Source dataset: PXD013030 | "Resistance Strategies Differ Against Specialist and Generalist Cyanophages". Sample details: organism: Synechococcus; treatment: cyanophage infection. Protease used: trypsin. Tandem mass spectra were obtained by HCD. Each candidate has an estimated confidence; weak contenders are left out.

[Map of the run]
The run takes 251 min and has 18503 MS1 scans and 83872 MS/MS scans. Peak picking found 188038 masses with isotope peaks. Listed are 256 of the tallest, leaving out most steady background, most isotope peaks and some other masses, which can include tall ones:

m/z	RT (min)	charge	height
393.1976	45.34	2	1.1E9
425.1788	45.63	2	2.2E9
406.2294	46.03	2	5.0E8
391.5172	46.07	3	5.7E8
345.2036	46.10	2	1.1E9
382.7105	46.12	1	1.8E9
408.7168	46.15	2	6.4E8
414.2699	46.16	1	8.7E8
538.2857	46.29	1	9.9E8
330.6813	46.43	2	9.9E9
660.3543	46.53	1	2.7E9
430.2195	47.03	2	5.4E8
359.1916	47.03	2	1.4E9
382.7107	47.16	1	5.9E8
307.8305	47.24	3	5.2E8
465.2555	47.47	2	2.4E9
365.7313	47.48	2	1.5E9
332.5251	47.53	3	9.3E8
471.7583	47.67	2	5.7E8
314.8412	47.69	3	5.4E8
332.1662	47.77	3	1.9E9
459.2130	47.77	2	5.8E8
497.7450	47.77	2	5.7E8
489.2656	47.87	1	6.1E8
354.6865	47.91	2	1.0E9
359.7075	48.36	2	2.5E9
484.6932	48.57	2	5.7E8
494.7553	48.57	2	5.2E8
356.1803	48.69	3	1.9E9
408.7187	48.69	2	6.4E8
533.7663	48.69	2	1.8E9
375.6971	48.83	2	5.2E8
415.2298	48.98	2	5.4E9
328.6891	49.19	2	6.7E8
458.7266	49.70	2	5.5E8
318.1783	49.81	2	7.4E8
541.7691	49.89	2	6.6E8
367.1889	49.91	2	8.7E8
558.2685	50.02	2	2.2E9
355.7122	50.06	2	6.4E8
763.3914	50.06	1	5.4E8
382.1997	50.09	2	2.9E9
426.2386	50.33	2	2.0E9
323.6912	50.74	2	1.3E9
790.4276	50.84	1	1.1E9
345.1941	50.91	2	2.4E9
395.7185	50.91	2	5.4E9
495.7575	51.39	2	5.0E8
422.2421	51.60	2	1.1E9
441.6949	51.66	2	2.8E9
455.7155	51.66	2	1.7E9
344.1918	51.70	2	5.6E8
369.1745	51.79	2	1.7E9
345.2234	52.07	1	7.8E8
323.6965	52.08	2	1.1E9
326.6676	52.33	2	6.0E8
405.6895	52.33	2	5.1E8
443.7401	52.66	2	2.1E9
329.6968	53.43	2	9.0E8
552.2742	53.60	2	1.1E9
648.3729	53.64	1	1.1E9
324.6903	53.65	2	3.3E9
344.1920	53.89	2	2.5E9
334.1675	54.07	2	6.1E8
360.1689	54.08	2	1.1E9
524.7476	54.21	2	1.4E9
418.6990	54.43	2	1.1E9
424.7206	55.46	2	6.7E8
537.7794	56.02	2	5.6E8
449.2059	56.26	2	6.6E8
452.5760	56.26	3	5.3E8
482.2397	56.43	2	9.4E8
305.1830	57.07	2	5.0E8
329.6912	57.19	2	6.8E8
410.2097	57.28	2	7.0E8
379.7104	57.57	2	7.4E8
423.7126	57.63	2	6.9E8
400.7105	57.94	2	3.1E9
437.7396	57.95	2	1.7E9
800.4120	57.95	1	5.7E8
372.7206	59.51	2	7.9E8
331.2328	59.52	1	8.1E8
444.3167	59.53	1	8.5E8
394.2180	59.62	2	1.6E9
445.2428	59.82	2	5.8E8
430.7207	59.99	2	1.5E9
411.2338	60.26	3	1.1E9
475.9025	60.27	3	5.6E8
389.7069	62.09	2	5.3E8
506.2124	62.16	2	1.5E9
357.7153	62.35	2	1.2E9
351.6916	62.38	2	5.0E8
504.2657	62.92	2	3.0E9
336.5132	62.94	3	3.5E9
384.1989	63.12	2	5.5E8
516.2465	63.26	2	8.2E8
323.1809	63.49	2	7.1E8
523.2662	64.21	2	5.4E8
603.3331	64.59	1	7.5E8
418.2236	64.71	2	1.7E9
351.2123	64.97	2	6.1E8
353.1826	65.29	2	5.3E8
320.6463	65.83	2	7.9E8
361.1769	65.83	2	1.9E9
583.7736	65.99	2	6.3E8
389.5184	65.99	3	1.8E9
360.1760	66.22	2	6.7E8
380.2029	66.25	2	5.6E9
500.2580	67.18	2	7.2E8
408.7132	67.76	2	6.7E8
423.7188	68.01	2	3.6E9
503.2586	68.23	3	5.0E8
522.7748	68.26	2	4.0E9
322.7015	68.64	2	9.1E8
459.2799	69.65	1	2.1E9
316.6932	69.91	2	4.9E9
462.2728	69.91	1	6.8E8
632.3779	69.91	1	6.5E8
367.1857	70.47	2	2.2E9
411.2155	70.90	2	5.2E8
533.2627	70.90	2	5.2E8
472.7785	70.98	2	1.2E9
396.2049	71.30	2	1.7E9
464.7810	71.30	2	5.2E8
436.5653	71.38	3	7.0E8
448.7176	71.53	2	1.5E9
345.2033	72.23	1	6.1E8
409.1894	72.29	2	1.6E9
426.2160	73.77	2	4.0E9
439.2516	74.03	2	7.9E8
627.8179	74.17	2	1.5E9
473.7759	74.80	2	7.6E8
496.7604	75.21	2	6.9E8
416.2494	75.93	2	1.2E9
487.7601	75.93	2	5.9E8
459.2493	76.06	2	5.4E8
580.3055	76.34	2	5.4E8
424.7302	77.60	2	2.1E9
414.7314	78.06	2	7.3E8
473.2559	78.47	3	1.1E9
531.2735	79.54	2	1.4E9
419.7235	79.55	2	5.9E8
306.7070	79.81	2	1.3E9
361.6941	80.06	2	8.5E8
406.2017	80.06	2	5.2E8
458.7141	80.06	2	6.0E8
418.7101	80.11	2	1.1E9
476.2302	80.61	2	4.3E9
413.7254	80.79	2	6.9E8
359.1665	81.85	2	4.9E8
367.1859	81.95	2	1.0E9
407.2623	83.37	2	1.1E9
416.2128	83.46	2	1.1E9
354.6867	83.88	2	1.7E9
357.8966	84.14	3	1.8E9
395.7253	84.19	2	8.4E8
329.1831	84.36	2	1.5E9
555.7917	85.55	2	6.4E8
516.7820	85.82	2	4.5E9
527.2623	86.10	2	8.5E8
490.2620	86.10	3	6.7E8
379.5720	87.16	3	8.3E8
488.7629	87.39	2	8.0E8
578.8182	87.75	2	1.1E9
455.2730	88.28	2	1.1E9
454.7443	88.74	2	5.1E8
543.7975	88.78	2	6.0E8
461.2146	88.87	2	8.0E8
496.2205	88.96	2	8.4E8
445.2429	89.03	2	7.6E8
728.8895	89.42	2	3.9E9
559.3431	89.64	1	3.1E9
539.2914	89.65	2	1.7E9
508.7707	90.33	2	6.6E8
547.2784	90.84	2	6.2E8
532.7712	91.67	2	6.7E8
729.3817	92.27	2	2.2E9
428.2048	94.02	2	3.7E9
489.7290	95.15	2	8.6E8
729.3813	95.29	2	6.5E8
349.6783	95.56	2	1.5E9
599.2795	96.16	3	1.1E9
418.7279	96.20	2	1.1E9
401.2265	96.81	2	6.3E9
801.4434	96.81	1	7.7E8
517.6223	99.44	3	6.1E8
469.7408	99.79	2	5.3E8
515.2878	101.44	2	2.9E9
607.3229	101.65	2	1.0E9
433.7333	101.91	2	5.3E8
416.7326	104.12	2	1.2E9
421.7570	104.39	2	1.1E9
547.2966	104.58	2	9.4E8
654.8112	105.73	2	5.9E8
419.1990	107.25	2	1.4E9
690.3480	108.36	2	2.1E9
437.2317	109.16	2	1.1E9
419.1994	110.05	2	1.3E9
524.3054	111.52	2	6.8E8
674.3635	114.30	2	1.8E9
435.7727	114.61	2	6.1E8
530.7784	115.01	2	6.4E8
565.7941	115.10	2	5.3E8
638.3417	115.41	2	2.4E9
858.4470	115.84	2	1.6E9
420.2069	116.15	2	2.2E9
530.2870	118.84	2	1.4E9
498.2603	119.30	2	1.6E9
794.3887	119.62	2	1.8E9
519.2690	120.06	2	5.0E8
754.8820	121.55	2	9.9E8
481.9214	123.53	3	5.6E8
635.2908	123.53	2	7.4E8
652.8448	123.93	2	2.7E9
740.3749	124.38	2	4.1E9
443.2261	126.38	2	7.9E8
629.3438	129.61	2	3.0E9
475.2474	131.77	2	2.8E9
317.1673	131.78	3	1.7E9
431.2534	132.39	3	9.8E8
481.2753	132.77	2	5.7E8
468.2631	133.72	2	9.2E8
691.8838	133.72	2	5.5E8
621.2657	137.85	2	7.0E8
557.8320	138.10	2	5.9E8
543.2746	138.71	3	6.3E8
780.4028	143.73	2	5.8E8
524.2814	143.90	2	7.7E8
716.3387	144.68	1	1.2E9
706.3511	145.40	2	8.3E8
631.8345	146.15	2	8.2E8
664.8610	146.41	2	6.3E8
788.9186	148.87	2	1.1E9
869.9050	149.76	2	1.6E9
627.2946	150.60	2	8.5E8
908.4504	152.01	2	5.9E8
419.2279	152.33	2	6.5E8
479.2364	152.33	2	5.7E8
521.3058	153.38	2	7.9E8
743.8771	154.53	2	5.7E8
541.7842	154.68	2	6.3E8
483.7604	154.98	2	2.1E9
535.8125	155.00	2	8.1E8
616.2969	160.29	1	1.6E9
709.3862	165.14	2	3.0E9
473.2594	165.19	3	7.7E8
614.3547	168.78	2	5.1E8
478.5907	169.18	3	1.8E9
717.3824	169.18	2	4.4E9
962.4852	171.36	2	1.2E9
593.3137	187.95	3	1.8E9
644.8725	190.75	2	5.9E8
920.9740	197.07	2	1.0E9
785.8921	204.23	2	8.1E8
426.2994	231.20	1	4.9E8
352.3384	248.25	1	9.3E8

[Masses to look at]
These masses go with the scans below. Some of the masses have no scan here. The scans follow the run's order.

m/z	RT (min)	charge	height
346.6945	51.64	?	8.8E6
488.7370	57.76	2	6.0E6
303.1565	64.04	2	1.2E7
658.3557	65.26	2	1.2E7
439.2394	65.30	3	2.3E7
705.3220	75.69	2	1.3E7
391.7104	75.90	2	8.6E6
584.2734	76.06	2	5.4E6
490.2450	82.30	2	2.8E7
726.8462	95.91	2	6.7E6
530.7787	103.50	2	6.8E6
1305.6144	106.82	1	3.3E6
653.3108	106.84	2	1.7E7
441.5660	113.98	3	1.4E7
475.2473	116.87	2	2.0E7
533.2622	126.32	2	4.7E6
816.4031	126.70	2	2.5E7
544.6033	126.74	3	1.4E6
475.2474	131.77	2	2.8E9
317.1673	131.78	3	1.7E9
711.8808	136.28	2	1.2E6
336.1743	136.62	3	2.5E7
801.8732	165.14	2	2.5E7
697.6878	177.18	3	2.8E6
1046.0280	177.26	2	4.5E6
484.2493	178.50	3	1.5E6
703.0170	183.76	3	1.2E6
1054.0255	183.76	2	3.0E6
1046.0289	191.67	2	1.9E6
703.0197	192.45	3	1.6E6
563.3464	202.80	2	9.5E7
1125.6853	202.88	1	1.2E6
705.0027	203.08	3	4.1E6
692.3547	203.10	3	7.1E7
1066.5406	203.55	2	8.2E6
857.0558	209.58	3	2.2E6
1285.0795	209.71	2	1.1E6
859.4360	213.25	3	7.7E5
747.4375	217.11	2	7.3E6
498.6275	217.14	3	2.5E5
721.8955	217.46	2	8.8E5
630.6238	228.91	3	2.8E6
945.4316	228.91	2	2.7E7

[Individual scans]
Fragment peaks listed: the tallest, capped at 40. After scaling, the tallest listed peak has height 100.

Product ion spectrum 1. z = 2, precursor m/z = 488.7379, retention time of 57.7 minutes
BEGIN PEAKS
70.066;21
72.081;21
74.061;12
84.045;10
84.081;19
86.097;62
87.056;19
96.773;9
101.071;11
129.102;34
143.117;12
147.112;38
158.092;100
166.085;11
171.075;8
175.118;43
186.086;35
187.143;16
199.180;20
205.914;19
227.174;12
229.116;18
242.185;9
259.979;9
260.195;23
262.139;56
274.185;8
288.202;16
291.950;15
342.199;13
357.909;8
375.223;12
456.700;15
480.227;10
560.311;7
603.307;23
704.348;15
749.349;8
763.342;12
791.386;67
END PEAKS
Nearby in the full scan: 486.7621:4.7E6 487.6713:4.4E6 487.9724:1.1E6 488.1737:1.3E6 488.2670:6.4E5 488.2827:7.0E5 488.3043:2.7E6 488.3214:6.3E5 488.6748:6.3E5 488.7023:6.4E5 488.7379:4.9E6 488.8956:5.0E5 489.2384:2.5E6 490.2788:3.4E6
Leading candidate: [Carbamidomethyl]-GASTGEELR [65%]
Fragment annotation: [(175.118, "y1"), (288.202, "y2"), (603.307, "y5"), (704.348, "y6"), (791.386, "y7"), (186.086, "b2"), (87.056, "a1"), (158.092, "a2"), (480.227, "precursor-NH3^2"), (74.061, "immonium T"), (84.045, "immonium E-H2O"), (86.097, "immonium L/I")]

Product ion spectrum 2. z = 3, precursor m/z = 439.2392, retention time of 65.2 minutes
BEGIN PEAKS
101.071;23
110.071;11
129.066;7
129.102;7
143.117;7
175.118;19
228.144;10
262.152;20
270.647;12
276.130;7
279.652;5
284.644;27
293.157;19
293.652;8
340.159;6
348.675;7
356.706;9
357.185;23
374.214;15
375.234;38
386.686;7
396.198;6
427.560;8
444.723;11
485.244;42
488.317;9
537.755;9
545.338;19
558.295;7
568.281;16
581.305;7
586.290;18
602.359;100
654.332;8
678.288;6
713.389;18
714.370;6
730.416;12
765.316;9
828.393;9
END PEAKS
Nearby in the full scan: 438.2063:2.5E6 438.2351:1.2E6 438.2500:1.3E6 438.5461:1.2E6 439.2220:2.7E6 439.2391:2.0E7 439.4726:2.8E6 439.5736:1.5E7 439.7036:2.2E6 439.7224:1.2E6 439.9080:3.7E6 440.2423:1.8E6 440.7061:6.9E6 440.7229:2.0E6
Leading candidate: RAEQTQGGLISR [99%]
Fragment annotation: [(175.118, "y1"), (262.152, "y2"), (375.234, "y3"), (488.317, "y4"), (545.338, "y5"), (602.359, "y6"), (730.416, "y7"), (228.144, "b2"), (357.185, "b3"), (485.244, "b4"), (586.290, "b5"), (293.652, "b5^2"), (828.393, "b8"), (713.389, "y7-NH3"), (356.706, "y7-H2O^2"), (340.159, "b3-NH3"), (568.281, "b5-H2O"), (284.644, "b5-H2O^2"), (348.675, "b6-H2O^2"), (558.295, "a5"), (101.071, "immonium Q")]

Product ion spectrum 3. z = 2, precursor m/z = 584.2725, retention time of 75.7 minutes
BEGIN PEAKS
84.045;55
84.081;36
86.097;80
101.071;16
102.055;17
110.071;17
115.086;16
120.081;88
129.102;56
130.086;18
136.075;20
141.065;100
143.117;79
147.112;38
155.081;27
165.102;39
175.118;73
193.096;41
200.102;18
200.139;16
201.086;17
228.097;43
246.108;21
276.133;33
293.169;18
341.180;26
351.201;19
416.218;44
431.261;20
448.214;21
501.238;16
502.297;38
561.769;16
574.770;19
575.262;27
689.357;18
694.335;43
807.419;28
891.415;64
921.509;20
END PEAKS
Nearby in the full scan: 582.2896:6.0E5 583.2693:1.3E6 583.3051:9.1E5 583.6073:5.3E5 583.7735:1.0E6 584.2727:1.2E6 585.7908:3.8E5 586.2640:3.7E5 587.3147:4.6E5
Leading candidate: none found

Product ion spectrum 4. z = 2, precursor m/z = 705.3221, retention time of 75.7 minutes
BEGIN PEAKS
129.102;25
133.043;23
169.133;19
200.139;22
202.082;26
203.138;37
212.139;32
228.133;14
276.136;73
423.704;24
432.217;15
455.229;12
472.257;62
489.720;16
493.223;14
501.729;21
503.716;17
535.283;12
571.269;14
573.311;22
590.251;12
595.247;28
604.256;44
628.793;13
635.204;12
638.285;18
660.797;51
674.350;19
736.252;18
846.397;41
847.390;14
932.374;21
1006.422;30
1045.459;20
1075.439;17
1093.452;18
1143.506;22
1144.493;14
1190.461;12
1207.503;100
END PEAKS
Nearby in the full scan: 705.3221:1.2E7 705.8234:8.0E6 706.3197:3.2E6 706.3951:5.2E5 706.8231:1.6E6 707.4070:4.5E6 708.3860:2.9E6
Leading candidate: KM[Oxidation]PVTTGDC[Carbamidomethyl]SNIA [99%]
Fragment annotation: [(203.138, "y2"), (276.136, "b2"), (472.257, "b4"), (573.311, "b5"), (674.350, "b6"), (846.397, "b8"), (423.704, "b8^2"), (1006.422, "b9"), (503.716, "b9^2"), (1093.452, "b10"), (1207.503, "b11"), (604.256, "b11^2"), (660.797, "b12^2"), (212.139, "b2-CH4SO"), (455.229, "b4-NH3"), (1075.439, "b10-H2O"), (1143.506, "b11-CH4SO"), (1190.461, "b11-NH3"), (595.247, "b11-H2O^2"), (200.139, "int NI-CO"), (202.082, "int SN"), (228.133, "int NI"), (571.269, "int PVTTGD"), (133.043, "immonium C(cam)")]

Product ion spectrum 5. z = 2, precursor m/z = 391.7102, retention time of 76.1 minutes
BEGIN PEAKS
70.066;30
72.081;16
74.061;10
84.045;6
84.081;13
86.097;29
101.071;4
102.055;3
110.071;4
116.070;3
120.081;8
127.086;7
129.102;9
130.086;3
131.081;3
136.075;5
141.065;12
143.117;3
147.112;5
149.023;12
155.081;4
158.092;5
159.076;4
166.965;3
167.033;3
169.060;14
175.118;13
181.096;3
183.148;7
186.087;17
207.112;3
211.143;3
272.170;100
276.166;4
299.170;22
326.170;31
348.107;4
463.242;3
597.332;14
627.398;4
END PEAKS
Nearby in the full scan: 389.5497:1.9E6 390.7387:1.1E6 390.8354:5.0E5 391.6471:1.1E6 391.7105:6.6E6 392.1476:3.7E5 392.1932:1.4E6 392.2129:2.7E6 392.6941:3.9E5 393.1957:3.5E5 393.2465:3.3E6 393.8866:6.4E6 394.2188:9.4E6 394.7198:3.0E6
Leading candidate: no peptide assigned

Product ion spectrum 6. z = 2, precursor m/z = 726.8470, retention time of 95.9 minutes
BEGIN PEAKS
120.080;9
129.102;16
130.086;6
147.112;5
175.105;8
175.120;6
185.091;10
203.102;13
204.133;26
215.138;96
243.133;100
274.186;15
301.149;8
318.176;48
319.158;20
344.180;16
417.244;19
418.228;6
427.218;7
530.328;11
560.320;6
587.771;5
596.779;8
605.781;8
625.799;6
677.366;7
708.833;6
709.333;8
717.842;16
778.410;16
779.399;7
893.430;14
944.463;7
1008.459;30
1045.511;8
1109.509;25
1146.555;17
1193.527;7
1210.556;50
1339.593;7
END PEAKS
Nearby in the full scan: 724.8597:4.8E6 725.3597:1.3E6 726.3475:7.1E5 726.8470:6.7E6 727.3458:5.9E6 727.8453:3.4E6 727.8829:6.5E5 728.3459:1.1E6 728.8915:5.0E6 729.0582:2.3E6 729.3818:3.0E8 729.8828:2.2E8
Leading candidate: IETTDDTM[Oxidation]LVNGK [99%]
Fragment annotation: [(147.112, "y1"), (204.133, "y2"), (318.176, "y3"), (417.244, "y4"), (530.328, "y5"), (677.366, "y6"), (778.410, "y7"), (893.430, "y8"), (1008.459, "y9"), (1109.509, "y10"), (1210.556, "y11"), (605.781, "y11^2"), (1339.593, "y12"), (243.133, "b2"), (344.180, "b3"), (129.102, "y1-H2O"), (130.086, "y1-NH3"), (301.149, "y3-NH3"), (944.463, "y9-CH4SO"), (1045.511, "y10-CH4SO"), (1146.555, "y11-CH4SO"), (1193.527, "y11-NH3"), (596.779, "y11-H2O^2"), (427.218, "b4-H2O"), (215.138, "a2"), (717.842, "precursor-H2O^2"), (175.105, "int TT-CO"), (185.091, "int TT-H2O"), (203.102, "int TT")]

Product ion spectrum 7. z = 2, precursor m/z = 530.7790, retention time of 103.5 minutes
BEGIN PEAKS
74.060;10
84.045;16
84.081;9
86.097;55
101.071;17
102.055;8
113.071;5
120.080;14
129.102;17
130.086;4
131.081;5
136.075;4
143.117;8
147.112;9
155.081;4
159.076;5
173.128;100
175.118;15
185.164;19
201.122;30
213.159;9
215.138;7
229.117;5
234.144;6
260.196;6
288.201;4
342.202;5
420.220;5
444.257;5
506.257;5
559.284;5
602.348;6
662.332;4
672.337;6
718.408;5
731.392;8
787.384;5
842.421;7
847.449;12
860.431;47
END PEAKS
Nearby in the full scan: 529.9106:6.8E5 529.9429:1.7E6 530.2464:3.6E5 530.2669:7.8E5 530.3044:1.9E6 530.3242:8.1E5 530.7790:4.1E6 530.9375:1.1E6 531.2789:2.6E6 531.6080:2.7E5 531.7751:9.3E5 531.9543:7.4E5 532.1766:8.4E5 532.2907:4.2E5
Leading candidate: TVEEINDLK [99%]
Fragment annotation: [(147.112, "y1"), (260.196, "y2"), (602.348, "y5"), (731.392, "y6"), (860.431, "y7"), (201.122, "b2"), (129.102, "y1-H2O"), (130.086, "y1-NH3"), (842.421, "y7-H2O"), (74.060, "a1"), (173.128, "a2"), (229.117, "int VE"), (84.045, "immonium E-H2O"), (84.081, "immonium K-NH3"), (86.097, "immonium L/I"), (102.055, "immonium E")]

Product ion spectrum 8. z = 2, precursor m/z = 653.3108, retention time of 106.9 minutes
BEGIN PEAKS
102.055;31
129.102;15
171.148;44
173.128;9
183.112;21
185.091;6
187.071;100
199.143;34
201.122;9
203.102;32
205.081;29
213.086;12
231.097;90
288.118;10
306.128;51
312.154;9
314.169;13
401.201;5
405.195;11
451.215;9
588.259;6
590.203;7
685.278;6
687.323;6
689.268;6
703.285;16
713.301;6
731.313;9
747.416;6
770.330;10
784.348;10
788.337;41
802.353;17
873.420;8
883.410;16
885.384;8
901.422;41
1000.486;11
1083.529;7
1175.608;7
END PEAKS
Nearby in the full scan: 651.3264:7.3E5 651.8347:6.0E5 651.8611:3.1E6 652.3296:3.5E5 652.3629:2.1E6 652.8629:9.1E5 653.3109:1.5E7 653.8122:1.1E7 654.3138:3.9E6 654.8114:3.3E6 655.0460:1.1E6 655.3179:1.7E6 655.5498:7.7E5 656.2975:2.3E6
Leading candidate: VVDSSGGEGIVTEG [99%]
Fragment annotation: [(205.081, "y2"), (306.128, "y3"), (405.195, "y4"), (199.143, "b2"), (314.169, "b3"), (401.201, "b4"), (731.313, "b8"), (788.337, "b9"), (901.422, "b10"), (1000.486, "b11"), (187.071, "y2-H2O"), (288.118, "y3-H2O"), (713.301, "b8-H2O"), (770.330, "b9-H2O"), (883.410, "b10-H2O"), (1083.529, "b12-H2O"), (171.148, "a2"), (173.128, "int VT-CO"), (183.112, "int VT-H2O"), (201.122, "int VT"), (203.102, "int TE-CO"), (213.086, "int TE-H2O"), (231.097, "int TE"), (102.055, "immonium E")]

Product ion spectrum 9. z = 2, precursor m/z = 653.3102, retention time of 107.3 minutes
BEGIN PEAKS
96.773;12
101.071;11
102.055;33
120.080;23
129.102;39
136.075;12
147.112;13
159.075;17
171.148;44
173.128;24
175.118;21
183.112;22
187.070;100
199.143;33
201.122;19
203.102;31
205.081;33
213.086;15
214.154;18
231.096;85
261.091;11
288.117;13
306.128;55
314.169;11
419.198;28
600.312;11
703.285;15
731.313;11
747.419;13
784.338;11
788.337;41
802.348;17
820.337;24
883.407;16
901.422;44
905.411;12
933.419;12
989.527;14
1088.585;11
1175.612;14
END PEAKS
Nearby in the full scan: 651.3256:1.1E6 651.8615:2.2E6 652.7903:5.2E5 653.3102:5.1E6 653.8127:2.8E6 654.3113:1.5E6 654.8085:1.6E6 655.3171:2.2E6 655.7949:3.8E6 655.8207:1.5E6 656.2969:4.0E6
The same precursor as scan 8 and at about the same time. The peaks in common include that scan's b2, b3, b8, b9, b10, y2 and y3.
Leading candidate: VVDSSGGEGIVTEG [99%]
Fragment annotation: [(205.081, "y2"), (306.128, "y3"), (905.411, "y10"), (199.143, "b2"), (314.169, "b3"), (731.313, "b8"), (788.337, "b9"), (901.422, "b10"), (187.070, "y2-H2O"), (288.117, "y3-H2O"), (883.407, "b10-H2O"), (171.148, "a2"), (173.128, "int VT-CO"), (183.112, "int VT-H2O"), (201.122, "int VT"), (203.102, "int TE-CO"), (213.086, "int TE-H2O"), (231.096, "int TE"), (102.055, "immonium E")]

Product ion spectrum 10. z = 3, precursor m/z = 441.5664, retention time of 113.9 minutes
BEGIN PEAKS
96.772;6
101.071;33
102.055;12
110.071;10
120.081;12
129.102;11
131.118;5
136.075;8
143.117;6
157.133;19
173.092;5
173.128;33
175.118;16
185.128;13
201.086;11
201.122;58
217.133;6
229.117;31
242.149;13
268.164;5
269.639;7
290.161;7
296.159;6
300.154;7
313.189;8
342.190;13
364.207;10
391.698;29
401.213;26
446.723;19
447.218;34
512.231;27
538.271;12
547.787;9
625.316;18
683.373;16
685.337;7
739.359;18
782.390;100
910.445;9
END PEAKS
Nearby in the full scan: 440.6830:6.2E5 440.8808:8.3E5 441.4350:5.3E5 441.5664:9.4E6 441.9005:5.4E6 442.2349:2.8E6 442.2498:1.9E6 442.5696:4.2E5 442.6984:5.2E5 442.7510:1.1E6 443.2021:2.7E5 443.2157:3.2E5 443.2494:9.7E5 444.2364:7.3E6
Leading candidate: VEALQPFHPER [99%]
Fragment annotation: [(175.118, "y1"), (401.213, "y3"), (538.271, "y4"), (269.639, "y4^2"), (685.337, "y5"), (782.390, "y6"), (391.698, "y6^2"), (910.445, "y7"), (547.787, "y9^2"), (229.117, "b2"), (300.154, "b3"), (446.723, "y7-H2O^2"), (447.218, "y7-NH3^2"), (201.122, "a2"), (157.133, "int AL-CO"), (173.092, "int EA-CO"), (185.128, "int AL"), (201.086, "int EA"), (242.149, "int LQ"), (101.071, "immonium Q"), (102.055, "immonium E"), (110.071, "immonium H"), (120.081, "immonium F")]

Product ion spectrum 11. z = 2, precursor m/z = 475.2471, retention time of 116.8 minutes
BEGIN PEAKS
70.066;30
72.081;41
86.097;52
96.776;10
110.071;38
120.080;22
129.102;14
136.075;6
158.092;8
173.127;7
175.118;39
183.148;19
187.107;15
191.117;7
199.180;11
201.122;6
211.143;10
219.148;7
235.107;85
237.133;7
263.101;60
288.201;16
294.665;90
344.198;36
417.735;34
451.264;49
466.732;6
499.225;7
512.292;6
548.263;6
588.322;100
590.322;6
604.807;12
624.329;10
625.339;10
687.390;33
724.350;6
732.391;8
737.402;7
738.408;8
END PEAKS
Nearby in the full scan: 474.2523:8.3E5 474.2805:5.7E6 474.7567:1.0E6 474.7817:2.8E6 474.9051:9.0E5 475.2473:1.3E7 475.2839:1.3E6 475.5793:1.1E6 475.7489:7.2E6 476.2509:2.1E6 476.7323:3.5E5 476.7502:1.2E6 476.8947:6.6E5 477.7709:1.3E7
Leading candidate: DFVHYLR [99%]
Fragment annotation: [(175.118, "y1"), (288.201, "y2"), (451.264, "y3"), (588.322, "y4"), (294.665, "y4^2"), (687.390, "y5"), (344.198, "y5^2"), (417.735, "y6^2"), (263.101, "b2"), (499.225, "b4"), (158.092, "y1-NH3"), (235.107, "a2"), (466.732, "precursor-NH3^2"), (237.133, "int VH"), (72.081, "immonium V"), (86.097, "immonium L/I"), (110.071, "immonium H"), (120.080, "immonium F"), (136.075, "immonium Y")]

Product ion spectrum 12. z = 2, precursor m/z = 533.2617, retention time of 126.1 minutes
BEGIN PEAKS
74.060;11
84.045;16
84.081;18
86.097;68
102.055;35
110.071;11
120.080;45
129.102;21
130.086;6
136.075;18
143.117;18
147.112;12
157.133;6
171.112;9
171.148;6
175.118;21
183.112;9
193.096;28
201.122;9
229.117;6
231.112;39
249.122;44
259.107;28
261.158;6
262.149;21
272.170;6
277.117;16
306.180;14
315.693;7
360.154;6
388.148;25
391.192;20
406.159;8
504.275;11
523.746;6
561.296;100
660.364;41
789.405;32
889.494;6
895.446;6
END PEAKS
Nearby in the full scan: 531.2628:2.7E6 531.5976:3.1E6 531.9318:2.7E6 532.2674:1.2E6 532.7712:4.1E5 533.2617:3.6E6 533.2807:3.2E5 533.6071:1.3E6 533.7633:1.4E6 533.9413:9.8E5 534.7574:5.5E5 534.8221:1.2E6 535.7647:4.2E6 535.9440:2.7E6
Leading candidate: EFER[Deamidated]EINK [90%]
Fragment annotation: [(147.112, "y1"), (660.364, "y5"), (789.405, "y6"), (277.117, "b2"), (406.159, "b3"), (129.102, "y1-H2O"), (130.086, "y1-NH3"), (259.107, "b2-H2O"), (388.148, "b3-H2O"), (102.055, "a1"), (249.122, "a2"), (84.045, "immonium E-H2O"), (84.081, "immonium K-NH3"), (86.097, "immonium L/I"), (120.080, "immonium F")]

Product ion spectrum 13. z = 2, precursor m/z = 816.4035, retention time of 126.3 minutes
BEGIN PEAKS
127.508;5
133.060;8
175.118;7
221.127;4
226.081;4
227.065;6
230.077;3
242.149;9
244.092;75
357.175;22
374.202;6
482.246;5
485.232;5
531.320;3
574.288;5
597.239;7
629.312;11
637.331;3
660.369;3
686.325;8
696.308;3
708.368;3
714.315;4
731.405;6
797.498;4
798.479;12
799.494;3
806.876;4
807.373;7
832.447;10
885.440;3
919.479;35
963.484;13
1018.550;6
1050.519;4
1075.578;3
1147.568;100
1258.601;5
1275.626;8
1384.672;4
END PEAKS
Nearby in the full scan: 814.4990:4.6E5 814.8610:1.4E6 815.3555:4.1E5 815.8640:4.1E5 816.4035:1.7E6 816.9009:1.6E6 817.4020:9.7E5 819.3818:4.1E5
Leading candidate: DQIQPSPSAAAYVER [99%]
Fragment annotation: [(175.118, "y1"), (637.331, "y5"), (708.368, "y6"), (963.484, "y9"), (482.246, "y9^2"), (1050.519, "y10"), (1147.568, "y11"), (574.288, "y11^2"), (1275.626, "y12"), (244.092, "b2"), (357.175, "b3"), (485.232, "b4"), (1258.601, "y12-NH3"), (629.312, "y12-H2O^2"), (226.081, "b2-H2O"), (227.065, "b2-NH3"), (242.149, "int QI")]

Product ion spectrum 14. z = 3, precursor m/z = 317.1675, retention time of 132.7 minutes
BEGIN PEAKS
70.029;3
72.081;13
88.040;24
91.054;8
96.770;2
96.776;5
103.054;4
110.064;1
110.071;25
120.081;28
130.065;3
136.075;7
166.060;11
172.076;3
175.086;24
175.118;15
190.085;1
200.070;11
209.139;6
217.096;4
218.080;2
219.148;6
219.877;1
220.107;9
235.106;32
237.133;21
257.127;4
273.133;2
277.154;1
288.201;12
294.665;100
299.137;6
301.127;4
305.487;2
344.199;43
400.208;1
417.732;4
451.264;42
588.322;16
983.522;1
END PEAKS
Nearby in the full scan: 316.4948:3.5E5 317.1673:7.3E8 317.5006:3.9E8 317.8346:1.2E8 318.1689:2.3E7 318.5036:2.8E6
The same neutral mass as scan 11, at another charge, but 16 min later. Shared peaks include scan 11's y1, y2, y3, y4, y4^2, y5^2 and y6^2.
Leading candidate: DFVHYLR [99%]
Fragment annotation: [(175.118, "y1"), (288.201, "y2"), (451.264, "y3"), (588.322, "y4"), (294.665, "y4^2"), (344.199, "y5^2"), (417.732, "y6^2"), (88.040, "a1"), (235.106, "a2"), (209.139, "int VH-CO"), (237.133, "int VH"), (273.133, "int HY-CO"), (277.154, "int YL"), (301.127, "int HY"), (72.081, "immonium V"), (110.071, "immonium H"), (120.081, "immonium F"), (136.075, "immonium Y")]

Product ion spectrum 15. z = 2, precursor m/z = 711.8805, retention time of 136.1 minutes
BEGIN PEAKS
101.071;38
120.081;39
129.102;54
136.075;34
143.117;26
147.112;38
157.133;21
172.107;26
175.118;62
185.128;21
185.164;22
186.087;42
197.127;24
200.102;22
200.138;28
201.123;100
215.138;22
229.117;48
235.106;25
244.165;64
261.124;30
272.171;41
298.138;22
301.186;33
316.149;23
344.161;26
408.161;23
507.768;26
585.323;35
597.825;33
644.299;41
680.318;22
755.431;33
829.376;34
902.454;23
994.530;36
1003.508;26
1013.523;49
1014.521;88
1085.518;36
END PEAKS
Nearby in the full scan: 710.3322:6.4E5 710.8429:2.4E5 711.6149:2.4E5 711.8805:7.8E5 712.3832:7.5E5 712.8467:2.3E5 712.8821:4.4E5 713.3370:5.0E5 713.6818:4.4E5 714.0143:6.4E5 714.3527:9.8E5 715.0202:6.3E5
Leading candidate: DLSLTNIH[Carbamidomethyl]EVPK [30%]; else DLSLTNIHE[Carbamidomethyl]VPK [10%]
Fragment annotation (first sequence): [(147.112, "y1"), (244.165, "y2"), (994.530, "y8"), (597.825, "y10^2"), (229.117, "b2"), (316.149, "b3"), (129.102, "y1-H2O"), (298.138, "b3-H2O"), (201.123, "a2")]

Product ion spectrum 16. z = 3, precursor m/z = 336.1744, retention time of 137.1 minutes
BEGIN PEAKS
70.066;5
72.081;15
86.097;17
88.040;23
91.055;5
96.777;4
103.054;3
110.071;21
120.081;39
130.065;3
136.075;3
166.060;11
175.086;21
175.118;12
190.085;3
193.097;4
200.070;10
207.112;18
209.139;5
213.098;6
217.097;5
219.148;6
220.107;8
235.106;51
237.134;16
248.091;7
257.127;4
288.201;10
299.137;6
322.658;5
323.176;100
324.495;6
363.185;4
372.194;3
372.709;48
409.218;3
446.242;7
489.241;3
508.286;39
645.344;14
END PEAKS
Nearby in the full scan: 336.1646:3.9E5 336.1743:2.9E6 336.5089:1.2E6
Leading candidate: no confident match

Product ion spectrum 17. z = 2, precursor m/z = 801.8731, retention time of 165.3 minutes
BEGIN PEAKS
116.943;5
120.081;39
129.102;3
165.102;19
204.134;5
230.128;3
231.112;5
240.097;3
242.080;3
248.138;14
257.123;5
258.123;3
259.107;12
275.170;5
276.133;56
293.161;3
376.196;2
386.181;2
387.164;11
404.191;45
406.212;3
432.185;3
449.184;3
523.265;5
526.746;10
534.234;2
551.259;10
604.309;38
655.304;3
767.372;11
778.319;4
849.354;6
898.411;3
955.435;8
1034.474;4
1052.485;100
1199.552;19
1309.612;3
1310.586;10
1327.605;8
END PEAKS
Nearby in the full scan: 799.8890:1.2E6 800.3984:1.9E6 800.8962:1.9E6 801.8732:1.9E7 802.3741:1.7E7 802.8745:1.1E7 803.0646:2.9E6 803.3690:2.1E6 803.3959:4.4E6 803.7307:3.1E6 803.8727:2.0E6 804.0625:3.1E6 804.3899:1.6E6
Leading candidate: FQQFPGMYPTMAGK [99%]
Fragment annotation: [(204.134, "y2"), (275.170, "y3"), (406.212, "y4"), (604.309, "y6"), (767.372, "y7"), (898.411, "y8"), (955.435, "y9"), (1052.485, "y10"), (526.746, "y10^2"), (1199.552, "y11"), (1327.605, "y12"), (276.133, "b2"), (404.191, "b3"), (551.259, "b4"), (129.102, "y1-H2O"), (1034.474, "y10-H2O"), (1309.612, "y12-H2O"), (655.304, "y12-H2O^2"), (258.123, "b2-H2O"), (259.107, "b2-NH3"), (386.181, "b3-H2O"), (387.164, "b3-NH3"), (534.234, "b4-NH3"), (248.138, "a2"), (376.196, "a3"), (523.265, "a4"), (257.123, "int QQ"), (449.184, "int PGMY"), (120.081, "immonium F")]

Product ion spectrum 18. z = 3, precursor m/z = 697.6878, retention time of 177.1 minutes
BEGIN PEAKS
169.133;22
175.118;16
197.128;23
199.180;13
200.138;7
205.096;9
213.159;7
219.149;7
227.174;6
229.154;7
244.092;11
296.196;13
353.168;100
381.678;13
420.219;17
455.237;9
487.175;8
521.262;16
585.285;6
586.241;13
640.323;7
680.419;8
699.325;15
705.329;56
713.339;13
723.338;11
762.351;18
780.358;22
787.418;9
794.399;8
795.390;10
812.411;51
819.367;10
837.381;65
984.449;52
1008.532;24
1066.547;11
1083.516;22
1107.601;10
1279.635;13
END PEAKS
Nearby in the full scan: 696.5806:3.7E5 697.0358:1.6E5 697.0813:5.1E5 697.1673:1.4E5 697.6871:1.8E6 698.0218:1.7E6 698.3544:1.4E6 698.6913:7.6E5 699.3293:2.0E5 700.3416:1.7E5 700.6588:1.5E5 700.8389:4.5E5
Leading candidate: LIDQDQVPVVFGGW[Oxidation]TSASR [90%]
Fragment annotation: [(175.118, "y1"), (420.219, "y4"), (521.262, "y5"), (723.338, "y6"), (780.358, "y7"), (837.381, "y8"), (984.449, "y9"), (1083.516, "y10"), (1279.635, "y12"), (640.323, "y12^2"), (227.174, "b2"), (585.285, "b5"), (713.339, "b6"), (812.411, "b7"), (1008.532, "b9"), (1107.601, "b10"), (705.329, "y6-H2O"), (353.168, "y6-H2O^2"), (762.351, "y7-H2O"), (381.678, "y7-H2O^2"), (819.367, "y8-H2O"), (794.399, "b7-H2O"), (795.390, "b7-NH3"), (199.180, "a2"), (169.133, "int VP-CO"), (197.128, "int VP"), (205.096, "int FG"), (244.092, "int DQ"), (296.196, "int VPV"), (487.175, "int DQDQ")]

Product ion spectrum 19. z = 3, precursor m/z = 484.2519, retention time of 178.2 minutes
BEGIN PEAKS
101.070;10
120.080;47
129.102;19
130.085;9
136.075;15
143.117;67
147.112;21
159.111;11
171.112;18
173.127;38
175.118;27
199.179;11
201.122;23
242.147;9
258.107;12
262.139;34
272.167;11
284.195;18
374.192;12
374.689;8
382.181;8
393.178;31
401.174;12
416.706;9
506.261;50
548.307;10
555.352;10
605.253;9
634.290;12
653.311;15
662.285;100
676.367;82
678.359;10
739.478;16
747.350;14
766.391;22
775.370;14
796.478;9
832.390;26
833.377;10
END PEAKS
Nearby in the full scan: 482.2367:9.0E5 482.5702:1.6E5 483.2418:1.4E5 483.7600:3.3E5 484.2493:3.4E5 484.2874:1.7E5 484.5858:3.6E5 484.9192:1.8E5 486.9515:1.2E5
Leading candidate: ERN[Deamidated]GFGIGILMDK [95%]
Fragment annotation: [(147.112, "y1"), (262.139, "y2"), (393.178, "y3"), (506.261, "y4"), (676.367, "y6"), (401.174, "b3"), (662.285, "b6"), (775.370, "b7"), (832.390, "b8"), (129.102, "y1-H2O"), (130.085, "y1-NH3"), (634.290, "a6"), (143.117, "int GI-CO"), (171.112, "int GI"), (284.195, "int IGI"), (120.080, "immonium F")]

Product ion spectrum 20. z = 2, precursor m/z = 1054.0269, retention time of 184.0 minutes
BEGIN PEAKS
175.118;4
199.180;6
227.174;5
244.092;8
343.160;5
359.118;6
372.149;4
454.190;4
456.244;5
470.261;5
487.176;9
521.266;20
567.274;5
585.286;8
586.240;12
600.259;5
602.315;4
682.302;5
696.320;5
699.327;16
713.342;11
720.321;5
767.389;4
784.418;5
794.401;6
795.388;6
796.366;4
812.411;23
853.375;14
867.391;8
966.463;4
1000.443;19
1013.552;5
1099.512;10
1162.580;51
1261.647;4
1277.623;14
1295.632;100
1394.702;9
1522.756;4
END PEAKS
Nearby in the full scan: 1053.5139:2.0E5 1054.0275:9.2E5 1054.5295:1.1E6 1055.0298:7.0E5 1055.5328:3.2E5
Relative to scan 18, this peptide measures about 16.00 Da heavier. The peaks in common include that scan's b2, b5, b6, b7, y1 and y5. Moved by the same mass: that scan's y8 to 853.375, y9 to 1000.443, y10 to 1099.512, y12 to 1295.632.
Leading candidate: LIDQDQVPVVFGGW[Dioxidation]TSASR [85%]
Fragment annotation: [(175.118, "y1"), (521.266, "y5"), (853.375, "y8"), (1000.443, "y9"), (1099.512, "y10"), (1295.632, "y12"), (1394.702, "y13"), (1522.756, "y14"), (227.174, "b2"), (470.261, "b4"), (585.286, "b5"), (713.342, "b6"), (812.411, "b7"), (1277.623, "y12-H2O"), (567.274, "b5-H2O"), (696.320, "b6-NH3"), (794.401, "b7-H2O"), (795.388, "b7-NH3"), (199.180, "a2"), (784.418, "a7"), (244.092, "int DQ"), (343.160, "int DQV"), (359.118, "int DQD"), (372.149, "int QDQ"), (487.176, "int DQDQ")]

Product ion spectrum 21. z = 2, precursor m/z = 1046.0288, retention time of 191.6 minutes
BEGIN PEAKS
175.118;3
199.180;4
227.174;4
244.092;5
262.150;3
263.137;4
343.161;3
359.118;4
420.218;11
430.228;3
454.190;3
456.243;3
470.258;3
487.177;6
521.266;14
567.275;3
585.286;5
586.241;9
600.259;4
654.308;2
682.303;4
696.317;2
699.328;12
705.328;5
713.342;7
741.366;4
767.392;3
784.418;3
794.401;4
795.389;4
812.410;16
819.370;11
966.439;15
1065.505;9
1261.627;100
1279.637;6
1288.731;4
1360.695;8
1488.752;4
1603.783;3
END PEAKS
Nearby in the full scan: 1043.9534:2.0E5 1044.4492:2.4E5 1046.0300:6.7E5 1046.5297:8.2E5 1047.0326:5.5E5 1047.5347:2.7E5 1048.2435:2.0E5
The same neutral mass as scan 18, at another charge, but 14 min later. Recurring here: scan 18's b2, b5, b6, b7, y1, y4, y5 and y12.
Leading candidate: LIDQDQVPVVFGGW[Oxidation]TSASR [70%]
Fragment annotation: [(175.118, "y1"), (262.150, "y2"), (420.218, "y4"), (521.266, "y5"), (1279.637, "y12"), (227.174, "b2"), (470.258, "b4"), (585.286, "b5"), (713.342, "b6"), (812.410, "b7"), (705.328, "y6-H2O"), (819.370, "y8-H2O"), (966.439, "y9-H2O"), (1065.505, "y10-H2O"), (1261.627, "y12-H2O"), (1360.695, "y13-H2O"), (1488.752, "y14-H2O"), (1603.783, "y15-H2O"), (567.275, "b5-H2O"), (696.317, "b6-NH3"), (794.401, "b7-H2O"), (795.389, "b7-NH3"), (199.180, "a2"), (784.418, "a7"), (244.092, "int DQ"), (343.161, "int DQV"), (359.118, "int DQD"), (487.177, "int DQDQ")]

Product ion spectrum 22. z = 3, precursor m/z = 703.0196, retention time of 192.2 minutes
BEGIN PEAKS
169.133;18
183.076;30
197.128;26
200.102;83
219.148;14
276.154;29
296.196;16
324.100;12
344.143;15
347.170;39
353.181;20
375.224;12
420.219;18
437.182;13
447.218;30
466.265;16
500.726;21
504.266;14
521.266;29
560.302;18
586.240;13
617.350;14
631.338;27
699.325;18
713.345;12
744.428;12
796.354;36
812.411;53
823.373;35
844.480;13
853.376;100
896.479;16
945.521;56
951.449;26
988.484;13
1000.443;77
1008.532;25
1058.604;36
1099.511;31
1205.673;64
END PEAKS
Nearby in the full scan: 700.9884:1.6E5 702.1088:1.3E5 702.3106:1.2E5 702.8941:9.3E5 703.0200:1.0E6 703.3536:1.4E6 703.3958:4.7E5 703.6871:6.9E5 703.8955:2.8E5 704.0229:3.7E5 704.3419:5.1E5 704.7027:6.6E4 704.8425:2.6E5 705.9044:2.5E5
Leading candidate: LIDQDQVPVVFGGW[Dioxidation]TSASR [40%]
Fragment annotation: [(420.219, "y4"), (521.266, "y5"), (796.354, "y7"), (853.376, "y8"), (1000.443, "y9"), (500.726, "y9^2"), (1099.511, "y10"), (713.345, "b6"), (812.411, "b7"), (1008.532, "b9"), (988.484, "y18-H2O^2"), (296.196, "int VPV")]

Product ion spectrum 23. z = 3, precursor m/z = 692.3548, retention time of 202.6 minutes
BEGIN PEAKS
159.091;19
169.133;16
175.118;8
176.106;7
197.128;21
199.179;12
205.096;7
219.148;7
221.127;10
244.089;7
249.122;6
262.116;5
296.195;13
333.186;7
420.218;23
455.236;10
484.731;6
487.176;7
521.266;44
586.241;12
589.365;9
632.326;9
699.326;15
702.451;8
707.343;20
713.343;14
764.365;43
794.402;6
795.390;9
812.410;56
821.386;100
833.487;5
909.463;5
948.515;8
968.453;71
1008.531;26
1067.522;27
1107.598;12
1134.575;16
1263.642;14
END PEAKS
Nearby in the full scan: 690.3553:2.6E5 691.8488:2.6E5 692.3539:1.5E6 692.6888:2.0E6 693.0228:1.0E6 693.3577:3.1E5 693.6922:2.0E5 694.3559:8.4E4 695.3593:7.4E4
Relative to scan 18, this peptide measures about 16.00 Da lighter. Shared peaks include scan 18's b6, b7, b9, b10, y1, y4 and y5. Shifted by that mass: scan 18's y6 to 707.343, y7 to 764.365, y8 to 821.386, y9 to 968.453, y10 to 1067.522.
Leading candidate: LIDQDQVPVVFGGWTSASR [99%]
Fragment annotation: [(175.118, "y1"), (333.186, "y3"), (420.218, "y4"), (521.266, "y5"), (707.343, "y6"), (764.365, "y7"), (821.386, "y8"), (968.453, "y9"), (484.731, "y9^2"), (1067.522, "y10"), (1263.642, "y12"), (632.326, "y12^2"), (713.343, "b6"), (812.410, "b7"), (909.463, "b8"), (1008.531, "b9"), (1107.598, "b10"), (794.402, "b7-H2O"), (795.390, "b7-NH3"), (199.179, "a2"), (169.133, "int VP-CO"), (197.128, "int VP"), (205.096, "int FG"), (262.116, "int FGG"), (296.195, "int VPV"), (487.176, "int DQDQ"), (159.091, "immonium W")]

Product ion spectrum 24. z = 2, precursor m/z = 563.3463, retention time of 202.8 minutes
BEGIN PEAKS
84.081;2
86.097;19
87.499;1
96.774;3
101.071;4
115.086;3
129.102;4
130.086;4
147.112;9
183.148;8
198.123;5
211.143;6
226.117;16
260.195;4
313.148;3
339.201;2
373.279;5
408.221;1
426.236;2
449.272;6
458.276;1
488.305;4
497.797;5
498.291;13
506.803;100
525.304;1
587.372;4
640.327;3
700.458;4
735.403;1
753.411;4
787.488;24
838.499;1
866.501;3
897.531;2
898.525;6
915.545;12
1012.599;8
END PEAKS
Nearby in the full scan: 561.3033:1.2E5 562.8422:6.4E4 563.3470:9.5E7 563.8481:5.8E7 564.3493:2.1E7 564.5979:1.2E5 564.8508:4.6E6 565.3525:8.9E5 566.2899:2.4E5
Leading candidate: IPQSLVDLLK [99%]
Fragment annotation: [(147.112, "y1"), (260.195, "y2"), (373.279, "y3"), (488.305, "y4"), (587.372, "y5"), (700.458, "y6"), (787.488, "y7"), (915.545, "y8"), (458.276, "y8^2"), (1012.599, "y9"), (506.803, "y9^2"), (211.143, "b2"), (339.201, "b3"), (426.236, "b4"), (753.411, "b7"), (866.501, "b8"), (129.102, "y1-H2O"), (130.086, "y1-NH3"), (897.531, "y8-H2O"), (898.525, "y8-NH3"), (449.272, "y8-H2O^2"), (497.797, "y9-H2O^2"), (498.291, "y9-NH3^2"), (408.221, "b4-H2O"), (735.403, "b7-H2O"), (183.148, "a2"), (838.499, "a8"), (198.123, "int PQ-CO"), (226.117, "int PQ"), (313.148, "int PQS"), (525.304, "int PQSLV"), (640.327, "int PQSLVD"), (84.081, "immonium K-NH3"), (86.097, "immonium L/I"), (101.071, "immonium Q")]

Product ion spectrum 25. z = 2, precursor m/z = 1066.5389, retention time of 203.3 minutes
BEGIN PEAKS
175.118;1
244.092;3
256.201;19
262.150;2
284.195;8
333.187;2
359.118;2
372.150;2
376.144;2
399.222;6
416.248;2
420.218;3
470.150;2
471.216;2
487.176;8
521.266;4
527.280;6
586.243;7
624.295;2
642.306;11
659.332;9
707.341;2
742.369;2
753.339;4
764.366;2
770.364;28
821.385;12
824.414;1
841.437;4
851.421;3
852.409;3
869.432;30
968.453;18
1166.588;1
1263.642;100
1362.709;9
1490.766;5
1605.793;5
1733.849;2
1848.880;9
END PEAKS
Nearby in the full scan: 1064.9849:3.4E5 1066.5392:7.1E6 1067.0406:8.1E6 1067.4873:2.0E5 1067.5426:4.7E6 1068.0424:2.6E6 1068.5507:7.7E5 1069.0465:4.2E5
Compared with scan 23, this peptide measures about 57.02 Da heavier. Shared peaks include scan 23's y3, y4, y5, y6, y7, y8, y9 and y12. Shifted by that mass: scan 23's b6 to 770.364, b7 to 869.432.
Leading candidate: [Carbamidomethyl]-LIDQDQVPVVFGGWTSASR [55%]
Fragment annotation: [(175.118, "y1"), (262.150, "y2"), (333.187, "y3"), (420.218, "y4"), (521.266, "y5"), (707.341, "y6"), (764.366, "y7"), (821.385, "y8"), (968.453, "y9"), (1166.588, "y11"), (1263.642, "y12"), (1362.709, "y13"), (1490.766, "y14"), (1605.793, "y15"), (1733.849, "y16"), (1848.880, "y17"), (284.195, "b2"), (399.222, "b3"), (527.280, "b4"), (642.306, "b5"), (770.364, "b6"), (869.432, "b7"), (624.295, "b5-H2O"), (753.339, "b6-NH3"), (851.421, "b7-H2O"), (852.409, "b7-NH3"), (256.201, "a2"), (742.369, "a6"), (841.437, "a7"), (244.092, "int DQ"), (359.118, "int DQD"), (372.150, "int QDQ"), (471.216, "int QDQV"), (487.176, "int DQDQ")]

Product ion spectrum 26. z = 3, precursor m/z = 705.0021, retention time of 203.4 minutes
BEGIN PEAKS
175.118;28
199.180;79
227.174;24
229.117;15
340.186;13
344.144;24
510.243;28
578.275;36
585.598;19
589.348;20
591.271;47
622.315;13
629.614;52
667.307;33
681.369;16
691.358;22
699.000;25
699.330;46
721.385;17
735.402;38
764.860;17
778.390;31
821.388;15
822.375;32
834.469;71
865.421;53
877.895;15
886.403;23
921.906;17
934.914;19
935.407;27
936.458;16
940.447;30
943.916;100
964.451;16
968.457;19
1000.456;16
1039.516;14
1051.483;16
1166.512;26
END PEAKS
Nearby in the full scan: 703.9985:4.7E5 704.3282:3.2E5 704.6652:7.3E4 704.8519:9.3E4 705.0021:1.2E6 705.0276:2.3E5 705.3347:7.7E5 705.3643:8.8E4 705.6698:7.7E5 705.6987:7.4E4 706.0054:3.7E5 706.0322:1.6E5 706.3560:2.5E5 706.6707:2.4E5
Leading candidate: LIDQDQVPVVFGGWTSASR + a calcium ion in place of two protons (+37.947 Da) (site open) [40%]
Fragment annotation: [(175.118, "y1"), (821.388, "y8"), (968.457, "y9"), (822.375, "y15^2"), (886.403, "y16^2"), (591.271, "y16^3"), (943.916, "y17^2"), (629.614, "y17^3"), (1000.456, "y18^2"), (667.307, "y18^3"), (227.174, "b2"), (877.895, "y16-NH3^2"), (934.914, "y17-H2O^2"), (935.407, "y17-NH3^2"), (199.180, "a2"), (699.000, "precursor-H2O^3"), (699.330, "precursor-NH3^3"), (229.117, "int ID")]

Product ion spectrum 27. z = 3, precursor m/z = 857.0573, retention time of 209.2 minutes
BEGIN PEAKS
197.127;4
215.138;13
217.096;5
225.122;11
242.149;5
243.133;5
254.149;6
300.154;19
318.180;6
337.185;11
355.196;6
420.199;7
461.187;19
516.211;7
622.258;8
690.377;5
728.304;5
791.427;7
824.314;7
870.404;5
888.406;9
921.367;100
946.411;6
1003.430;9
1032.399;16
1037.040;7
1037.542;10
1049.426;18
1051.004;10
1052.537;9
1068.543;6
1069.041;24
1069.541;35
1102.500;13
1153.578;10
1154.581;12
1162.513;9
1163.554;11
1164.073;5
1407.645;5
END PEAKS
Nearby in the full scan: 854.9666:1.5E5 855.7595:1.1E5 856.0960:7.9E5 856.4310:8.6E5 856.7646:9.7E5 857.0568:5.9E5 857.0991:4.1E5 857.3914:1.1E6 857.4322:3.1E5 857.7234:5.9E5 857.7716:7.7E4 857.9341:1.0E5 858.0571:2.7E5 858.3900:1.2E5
Leading candidate: VDPETGEFAGVFSAIQPSDSDMGGR [90%]
Fragment annotation: [(420.199, "y4"), (622.258, "y6"), (824.314, "y8"), (921.367, "y9"), (461.187, "y9^2"), (1049.426, "y10"), (1162.513, "y11"), (728.304, "b7"), (946.411, "b9"), (1003.430, "b10"), (1102.500, "b11"), (1407.645, "b14"), (1032.399, "y10-NH3"), (516.211, "y10-H2O^2"), (242.149, "int IQ")]
Probably mixed in: ELGMPIIM[Oxidation]HDFITGGFTANTGLSK/3 at m/z 856.10, with b2 243.133, b3 300.154, y7 690.377, y11 1052.537, y12 1153.578

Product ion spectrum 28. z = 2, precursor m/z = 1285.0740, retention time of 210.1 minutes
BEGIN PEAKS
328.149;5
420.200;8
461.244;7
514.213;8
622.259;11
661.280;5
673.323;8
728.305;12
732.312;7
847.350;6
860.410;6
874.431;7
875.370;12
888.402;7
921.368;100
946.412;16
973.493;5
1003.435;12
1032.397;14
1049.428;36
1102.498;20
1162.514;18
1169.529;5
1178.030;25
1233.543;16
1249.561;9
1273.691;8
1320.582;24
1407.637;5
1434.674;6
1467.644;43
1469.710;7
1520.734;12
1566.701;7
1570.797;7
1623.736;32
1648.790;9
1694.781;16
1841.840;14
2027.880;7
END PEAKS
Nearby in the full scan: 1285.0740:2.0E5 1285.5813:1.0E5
The same neutral mass as scan 27, in a different charge state. The peaks in common include that scan's b10, b11, b14, y4, y6, y9, y10 and y11.
Leading candidate: VDPETGEFAGVFSAIQPSDSDMGGR [99%]
Fragment annotation: [(420.200, "y4"), (622.259, "y6"), (921.368, "y9"), (1049.428, "y10"), (1162.514, "y11"), (1233.543, "y12"), (1320.582, "y13"), (1467.644, "y14"), (1566.701, "y15"), (1623.736, "y16"), (1694.781, "y17"), (1841.840, "y18"), (2027.880, "y20"), (1178.030, "y23^2"), (728.305, "b7"), (875.370, "b8"), (946.412, "b9"), (1003.435, "b10"), (1102.498, "b11"), (1249.561, "b12"), (1407.637, "b14"), (1520.734, "b15"), (1648.790, "b16"), (1032.397, "y10-NH3"), (1169.529, "y23-NH3^2"), (328.149, "int PET"), (514.213, "int PETGE"), (661.280, "int PETGEF")]

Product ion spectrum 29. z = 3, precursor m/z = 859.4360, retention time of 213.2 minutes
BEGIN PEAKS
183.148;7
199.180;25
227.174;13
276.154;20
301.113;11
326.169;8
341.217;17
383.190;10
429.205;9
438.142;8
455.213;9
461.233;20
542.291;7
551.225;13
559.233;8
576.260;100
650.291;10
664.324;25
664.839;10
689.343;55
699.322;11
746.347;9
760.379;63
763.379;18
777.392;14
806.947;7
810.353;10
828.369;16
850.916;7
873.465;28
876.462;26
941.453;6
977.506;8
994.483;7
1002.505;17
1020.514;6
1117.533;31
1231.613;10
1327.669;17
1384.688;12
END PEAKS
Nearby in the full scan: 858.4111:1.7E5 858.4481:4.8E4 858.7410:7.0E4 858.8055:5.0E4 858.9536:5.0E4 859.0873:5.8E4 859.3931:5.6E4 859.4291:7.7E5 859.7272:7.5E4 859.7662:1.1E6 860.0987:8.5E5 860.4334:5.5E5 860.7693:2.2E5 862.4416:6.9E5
Leading candidate: LSQRQLLSDLSIATPPWC[Carbamidomethyl]PLSR with a calcium ion in place of two protons (+37.947 Da) (unlocalised) [30%]; else MTTSIRQFTSSSSIKGSSGLGGGSSR [15%]
Fragment annotation (first sequence): [(1384.688, "y12"), (994.483, "y8-H2O")]

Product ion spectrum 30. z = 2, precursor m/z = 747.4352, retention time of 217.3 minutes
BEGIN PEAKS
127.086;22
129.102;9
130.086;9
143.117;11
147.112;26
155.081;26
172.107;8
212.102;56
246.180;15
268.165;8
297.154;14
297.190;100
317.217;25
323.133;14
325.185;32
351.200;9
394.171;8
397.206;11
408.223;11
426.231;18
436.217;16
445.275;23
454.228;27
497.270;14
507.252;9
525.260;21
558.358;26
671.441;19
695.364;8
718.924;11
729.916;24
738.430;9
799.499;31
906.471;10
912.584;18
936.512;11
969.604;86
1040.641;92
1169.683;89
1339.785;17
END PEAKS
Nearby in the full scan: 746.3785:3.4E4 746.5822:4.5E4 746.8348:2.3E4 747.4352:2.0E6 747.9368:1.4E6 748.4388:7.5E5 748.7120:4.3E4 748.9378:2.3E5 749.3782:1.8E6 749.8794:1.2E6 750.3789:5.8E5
Leading candidate: GPGLEAGLQILQAVK [99%]
Fragment annotation: [(147.112, "y1"), (246.180, "y2"), (317.217, "y3"), (445.275, "y4"), (558.358, "y5"), (671.441, "y6"), (799.499, "y7"), (912.584, "y8"), (969.604, "y9"), (1040.641, "y10"), (1169.683, "y11"), (1339.785, "y13"), (718.924, "y14^2"), (155.081, "b2"), (212.102, "b3"), (325.185, "b4"), (454.228, "b5"), (525.260, "b6"), (695.364, "b8"), (936.512, "b10"), (129.102, "y1-H2O"), (130.086, "y1-NH3"), (436.217, "b5-H2O"), (507.252, "b6-H2O"), (127.086, "a2"), (297.190, "a4"), (426.231, "a5"), (497.270, "a6"), (738.430, "precursor-H2O^2"), (268.165, "int PGL"), (397.206, "int PGLE")]

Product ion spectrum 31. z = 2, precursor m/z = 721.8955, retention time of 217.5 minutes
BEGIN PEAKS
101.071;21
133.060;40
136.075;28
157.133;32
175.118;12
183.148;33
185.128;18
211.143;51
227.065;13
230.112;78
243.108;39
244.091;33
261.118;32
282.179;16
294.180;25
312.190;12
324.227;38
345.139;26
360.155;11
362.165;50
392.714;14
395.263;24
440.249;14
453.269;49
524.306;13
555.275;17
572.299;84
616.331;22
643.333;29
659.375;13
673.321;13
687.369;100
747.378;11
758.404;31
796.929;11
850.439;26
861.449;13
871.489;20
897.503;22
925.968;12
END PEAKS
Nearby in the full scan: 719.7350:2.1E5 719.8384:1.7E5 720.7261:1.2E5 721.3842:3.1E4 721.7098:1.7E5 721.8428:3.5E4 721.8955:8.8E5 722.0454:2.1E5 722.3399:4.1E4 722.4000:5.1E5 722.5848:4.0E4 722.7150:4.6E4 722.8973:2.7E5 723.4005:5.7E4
Leading candidate: AIPLLEYAPITQN [99%]
Fragment annotation: [(133.060, "y1"), (261.118, "y2"), (362.165, "y3"), (572.299, "y5"), (643.333, "y6"), (185.128, "b2"), (282.179, "b3"), (395.263, "b4"), (871.489, "b8"), (243.108, "y2-H2O"), (244.091, "y2-NH3"), (345.139, "y3-NH3"), (555.275, "y5-NH3"), (157.133, "a2"), (294.180, "int PIT-H2O"), (312.190, "int PIT"), (324.227, "int IPL"), (440.249, "int PITQ"), (453.269, "int PLLE"), (616.331, "int PLLEY"), (687.369, "int PLLEYA"), (101.071, "immonium Q"), (136.075, "immonium Y")]

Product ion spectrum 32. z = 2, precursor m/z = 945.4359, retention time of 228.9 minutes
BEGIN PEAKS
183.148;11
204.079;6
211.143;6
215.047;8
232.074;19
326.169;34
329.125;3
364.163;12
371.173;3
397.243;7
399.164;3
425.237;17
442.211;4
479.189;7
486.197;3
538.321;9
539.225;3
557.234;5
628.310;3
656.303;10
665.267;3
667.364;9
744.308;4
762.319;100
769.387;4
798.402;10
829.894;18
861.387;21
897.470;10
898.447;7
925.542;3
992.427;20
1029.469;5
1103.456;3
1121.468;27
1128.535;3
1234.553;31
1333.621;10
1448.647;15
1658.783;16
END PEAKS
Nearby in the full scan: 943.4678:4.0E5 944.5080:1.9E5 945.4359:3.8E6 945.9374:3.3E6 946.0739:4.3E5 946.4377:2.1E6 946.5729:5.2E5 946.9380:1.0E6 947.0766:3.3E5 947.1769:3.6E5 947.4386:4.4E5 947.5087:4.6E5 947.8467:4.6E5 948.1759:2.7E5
Leading candidate: AC[Carbamidomethyl]PLDVLEMVPWDGC[Carbamidomethyl]K [99%]
Fragment annotation: [(364.163, "y3"), (479.189, "y4"), (665.267, "y5"), (762.319, "y6"), (861.387, "y7"), (992.427, "y8"), (1121.468, "y9"), (1234.553, "y10"), (1333.621, "y11"), (1448.647, "y12"), (1658.783, "y14"), (829.894, "y14^2"), (232.074, "b2"), (329.125, "b3"), (442.211, "b4"), (557.234, "b5"), (656.303, "b6"), (769.387, "b7"), (1029.469, "b9"), (1128.535, "b10"), (744.308, "y6-H2O"), (1103.456, "y9-H2O"), (539.225, "b5-H2O"), (204.079, "a2"), (628.310, "a6"), (183.148, "int PL-CO"), (211.143, "int PL"), (326.169, "int PLD"), (371.173, "int C[Carbamidomethyl]PL"), (399.164, "int PWD"), (425.237, "int PLDV"), (486.197, "int C[Carbamidomethyl]PLD"), (538.321, "int PLDVL"), (667.364, "int PLDVLE")]

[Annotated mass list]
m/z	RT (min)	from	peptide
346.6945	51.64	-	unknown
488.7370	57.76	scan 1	[Carbamidomethyl]-GASTGEELR (uncertain)
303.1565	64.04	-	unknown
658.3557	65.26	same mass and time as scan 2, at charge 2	RAEQTQGGLISR
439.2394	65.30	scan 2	RAEQTQGGLISR
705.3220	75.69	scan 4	KM[Oxidation]PVTTGDC[Carbamidomethyl]SNIA
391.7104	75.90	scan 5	unknown
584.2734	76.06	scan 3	unknown
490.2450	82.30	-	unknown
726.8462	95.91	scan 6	IETTDDTM[Oxidation]LVNGK
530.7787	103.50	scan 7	TVEEINDLK
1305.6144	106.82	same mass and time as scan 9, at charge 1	VVDSSGGEGIVTEG
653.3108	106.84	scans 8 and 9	VVDSSGGEGIVTEG
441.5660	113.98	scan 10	VEALQPFHPER
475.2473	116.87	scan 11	DFVHYLR
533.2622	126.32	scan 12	EFER[Deamidated]EINK
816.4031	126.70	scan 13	DQIQPSPSAAAYVER
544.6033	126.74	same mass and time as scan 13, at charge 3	DQIQPSPSAAAYVER
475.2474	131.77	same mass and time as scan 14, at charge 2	DFVHYLR
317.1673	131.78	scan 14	DFVHYLR
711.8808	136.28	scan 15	DLSLTNIH[Carbamidomethyl]EVPK (only a guess)
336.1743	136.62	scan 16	unknown
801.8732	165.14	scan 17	FQQFPGMYPTMAGK
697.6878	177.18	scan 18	LIDQDQVPVVFGGW[Oxidation]TSASR
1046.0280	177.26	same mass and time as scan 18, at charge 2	LIDQDQVPVVFGGW[Oxidation]TSASR
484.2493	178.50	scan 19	ERN[Deamidated]GFGIGILMDK
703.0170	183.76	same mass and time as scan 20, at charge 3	LIDQDQVPVVFGGW[Dioxidation]TSASR
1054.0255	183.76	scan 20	LIDQDQVPVVFGGW[Dioxidation]TSASR
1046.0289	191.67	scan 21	LIDQDQVPVVFGGW[Oxidation]TSASR (uncertain)
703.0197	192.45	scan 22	LIDQDQVPVVFGGW[Dioxidation]TSASR (only a guess)
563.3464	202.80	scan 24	IPQSLVDLLK
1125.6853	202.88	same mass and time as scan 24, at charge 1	IPQSLVDLLK
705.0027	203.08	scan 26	LIDQDQVPVVFGGWTSASR with a calcium ion in place of two protons (+37.947 Da); the site is not settled (only a guess)
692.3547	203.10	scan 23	LIDQDQVPVVFGGWTSASR
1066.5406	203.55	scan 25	[Carbamidomethyl]-LIDQDQVPVVFGGWTSASR (uncertain)
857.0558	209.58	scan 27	VDPETGEFAGVFSAIQPSDSDMGGR
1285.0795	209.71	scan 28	VDPETGEFAGVFSAIQPSDSDMGGR
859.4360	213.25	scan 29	LSQRQLLSDLSIATPPWC[Carbamidomethyl]PLSR and a calcium ion in place of two protons (+37.947 Da), position not fixed by the fragments (only a guess)
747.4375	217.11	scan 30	GPGLEAGLQILQAVK
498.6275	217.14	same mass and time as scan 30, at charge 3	GPGLEAGLQILQAVK
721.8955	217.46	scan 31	AIPLLEYAPITQN
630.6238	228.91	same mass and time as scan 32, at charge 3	AC[Carbamidomethyl]PLDVLEMVPWDGC[Carbamidomethyl]K
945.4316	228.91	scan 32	AC[Carbamidomethyl]PLDVLEMVPWDGC[Carbamidomethyl]K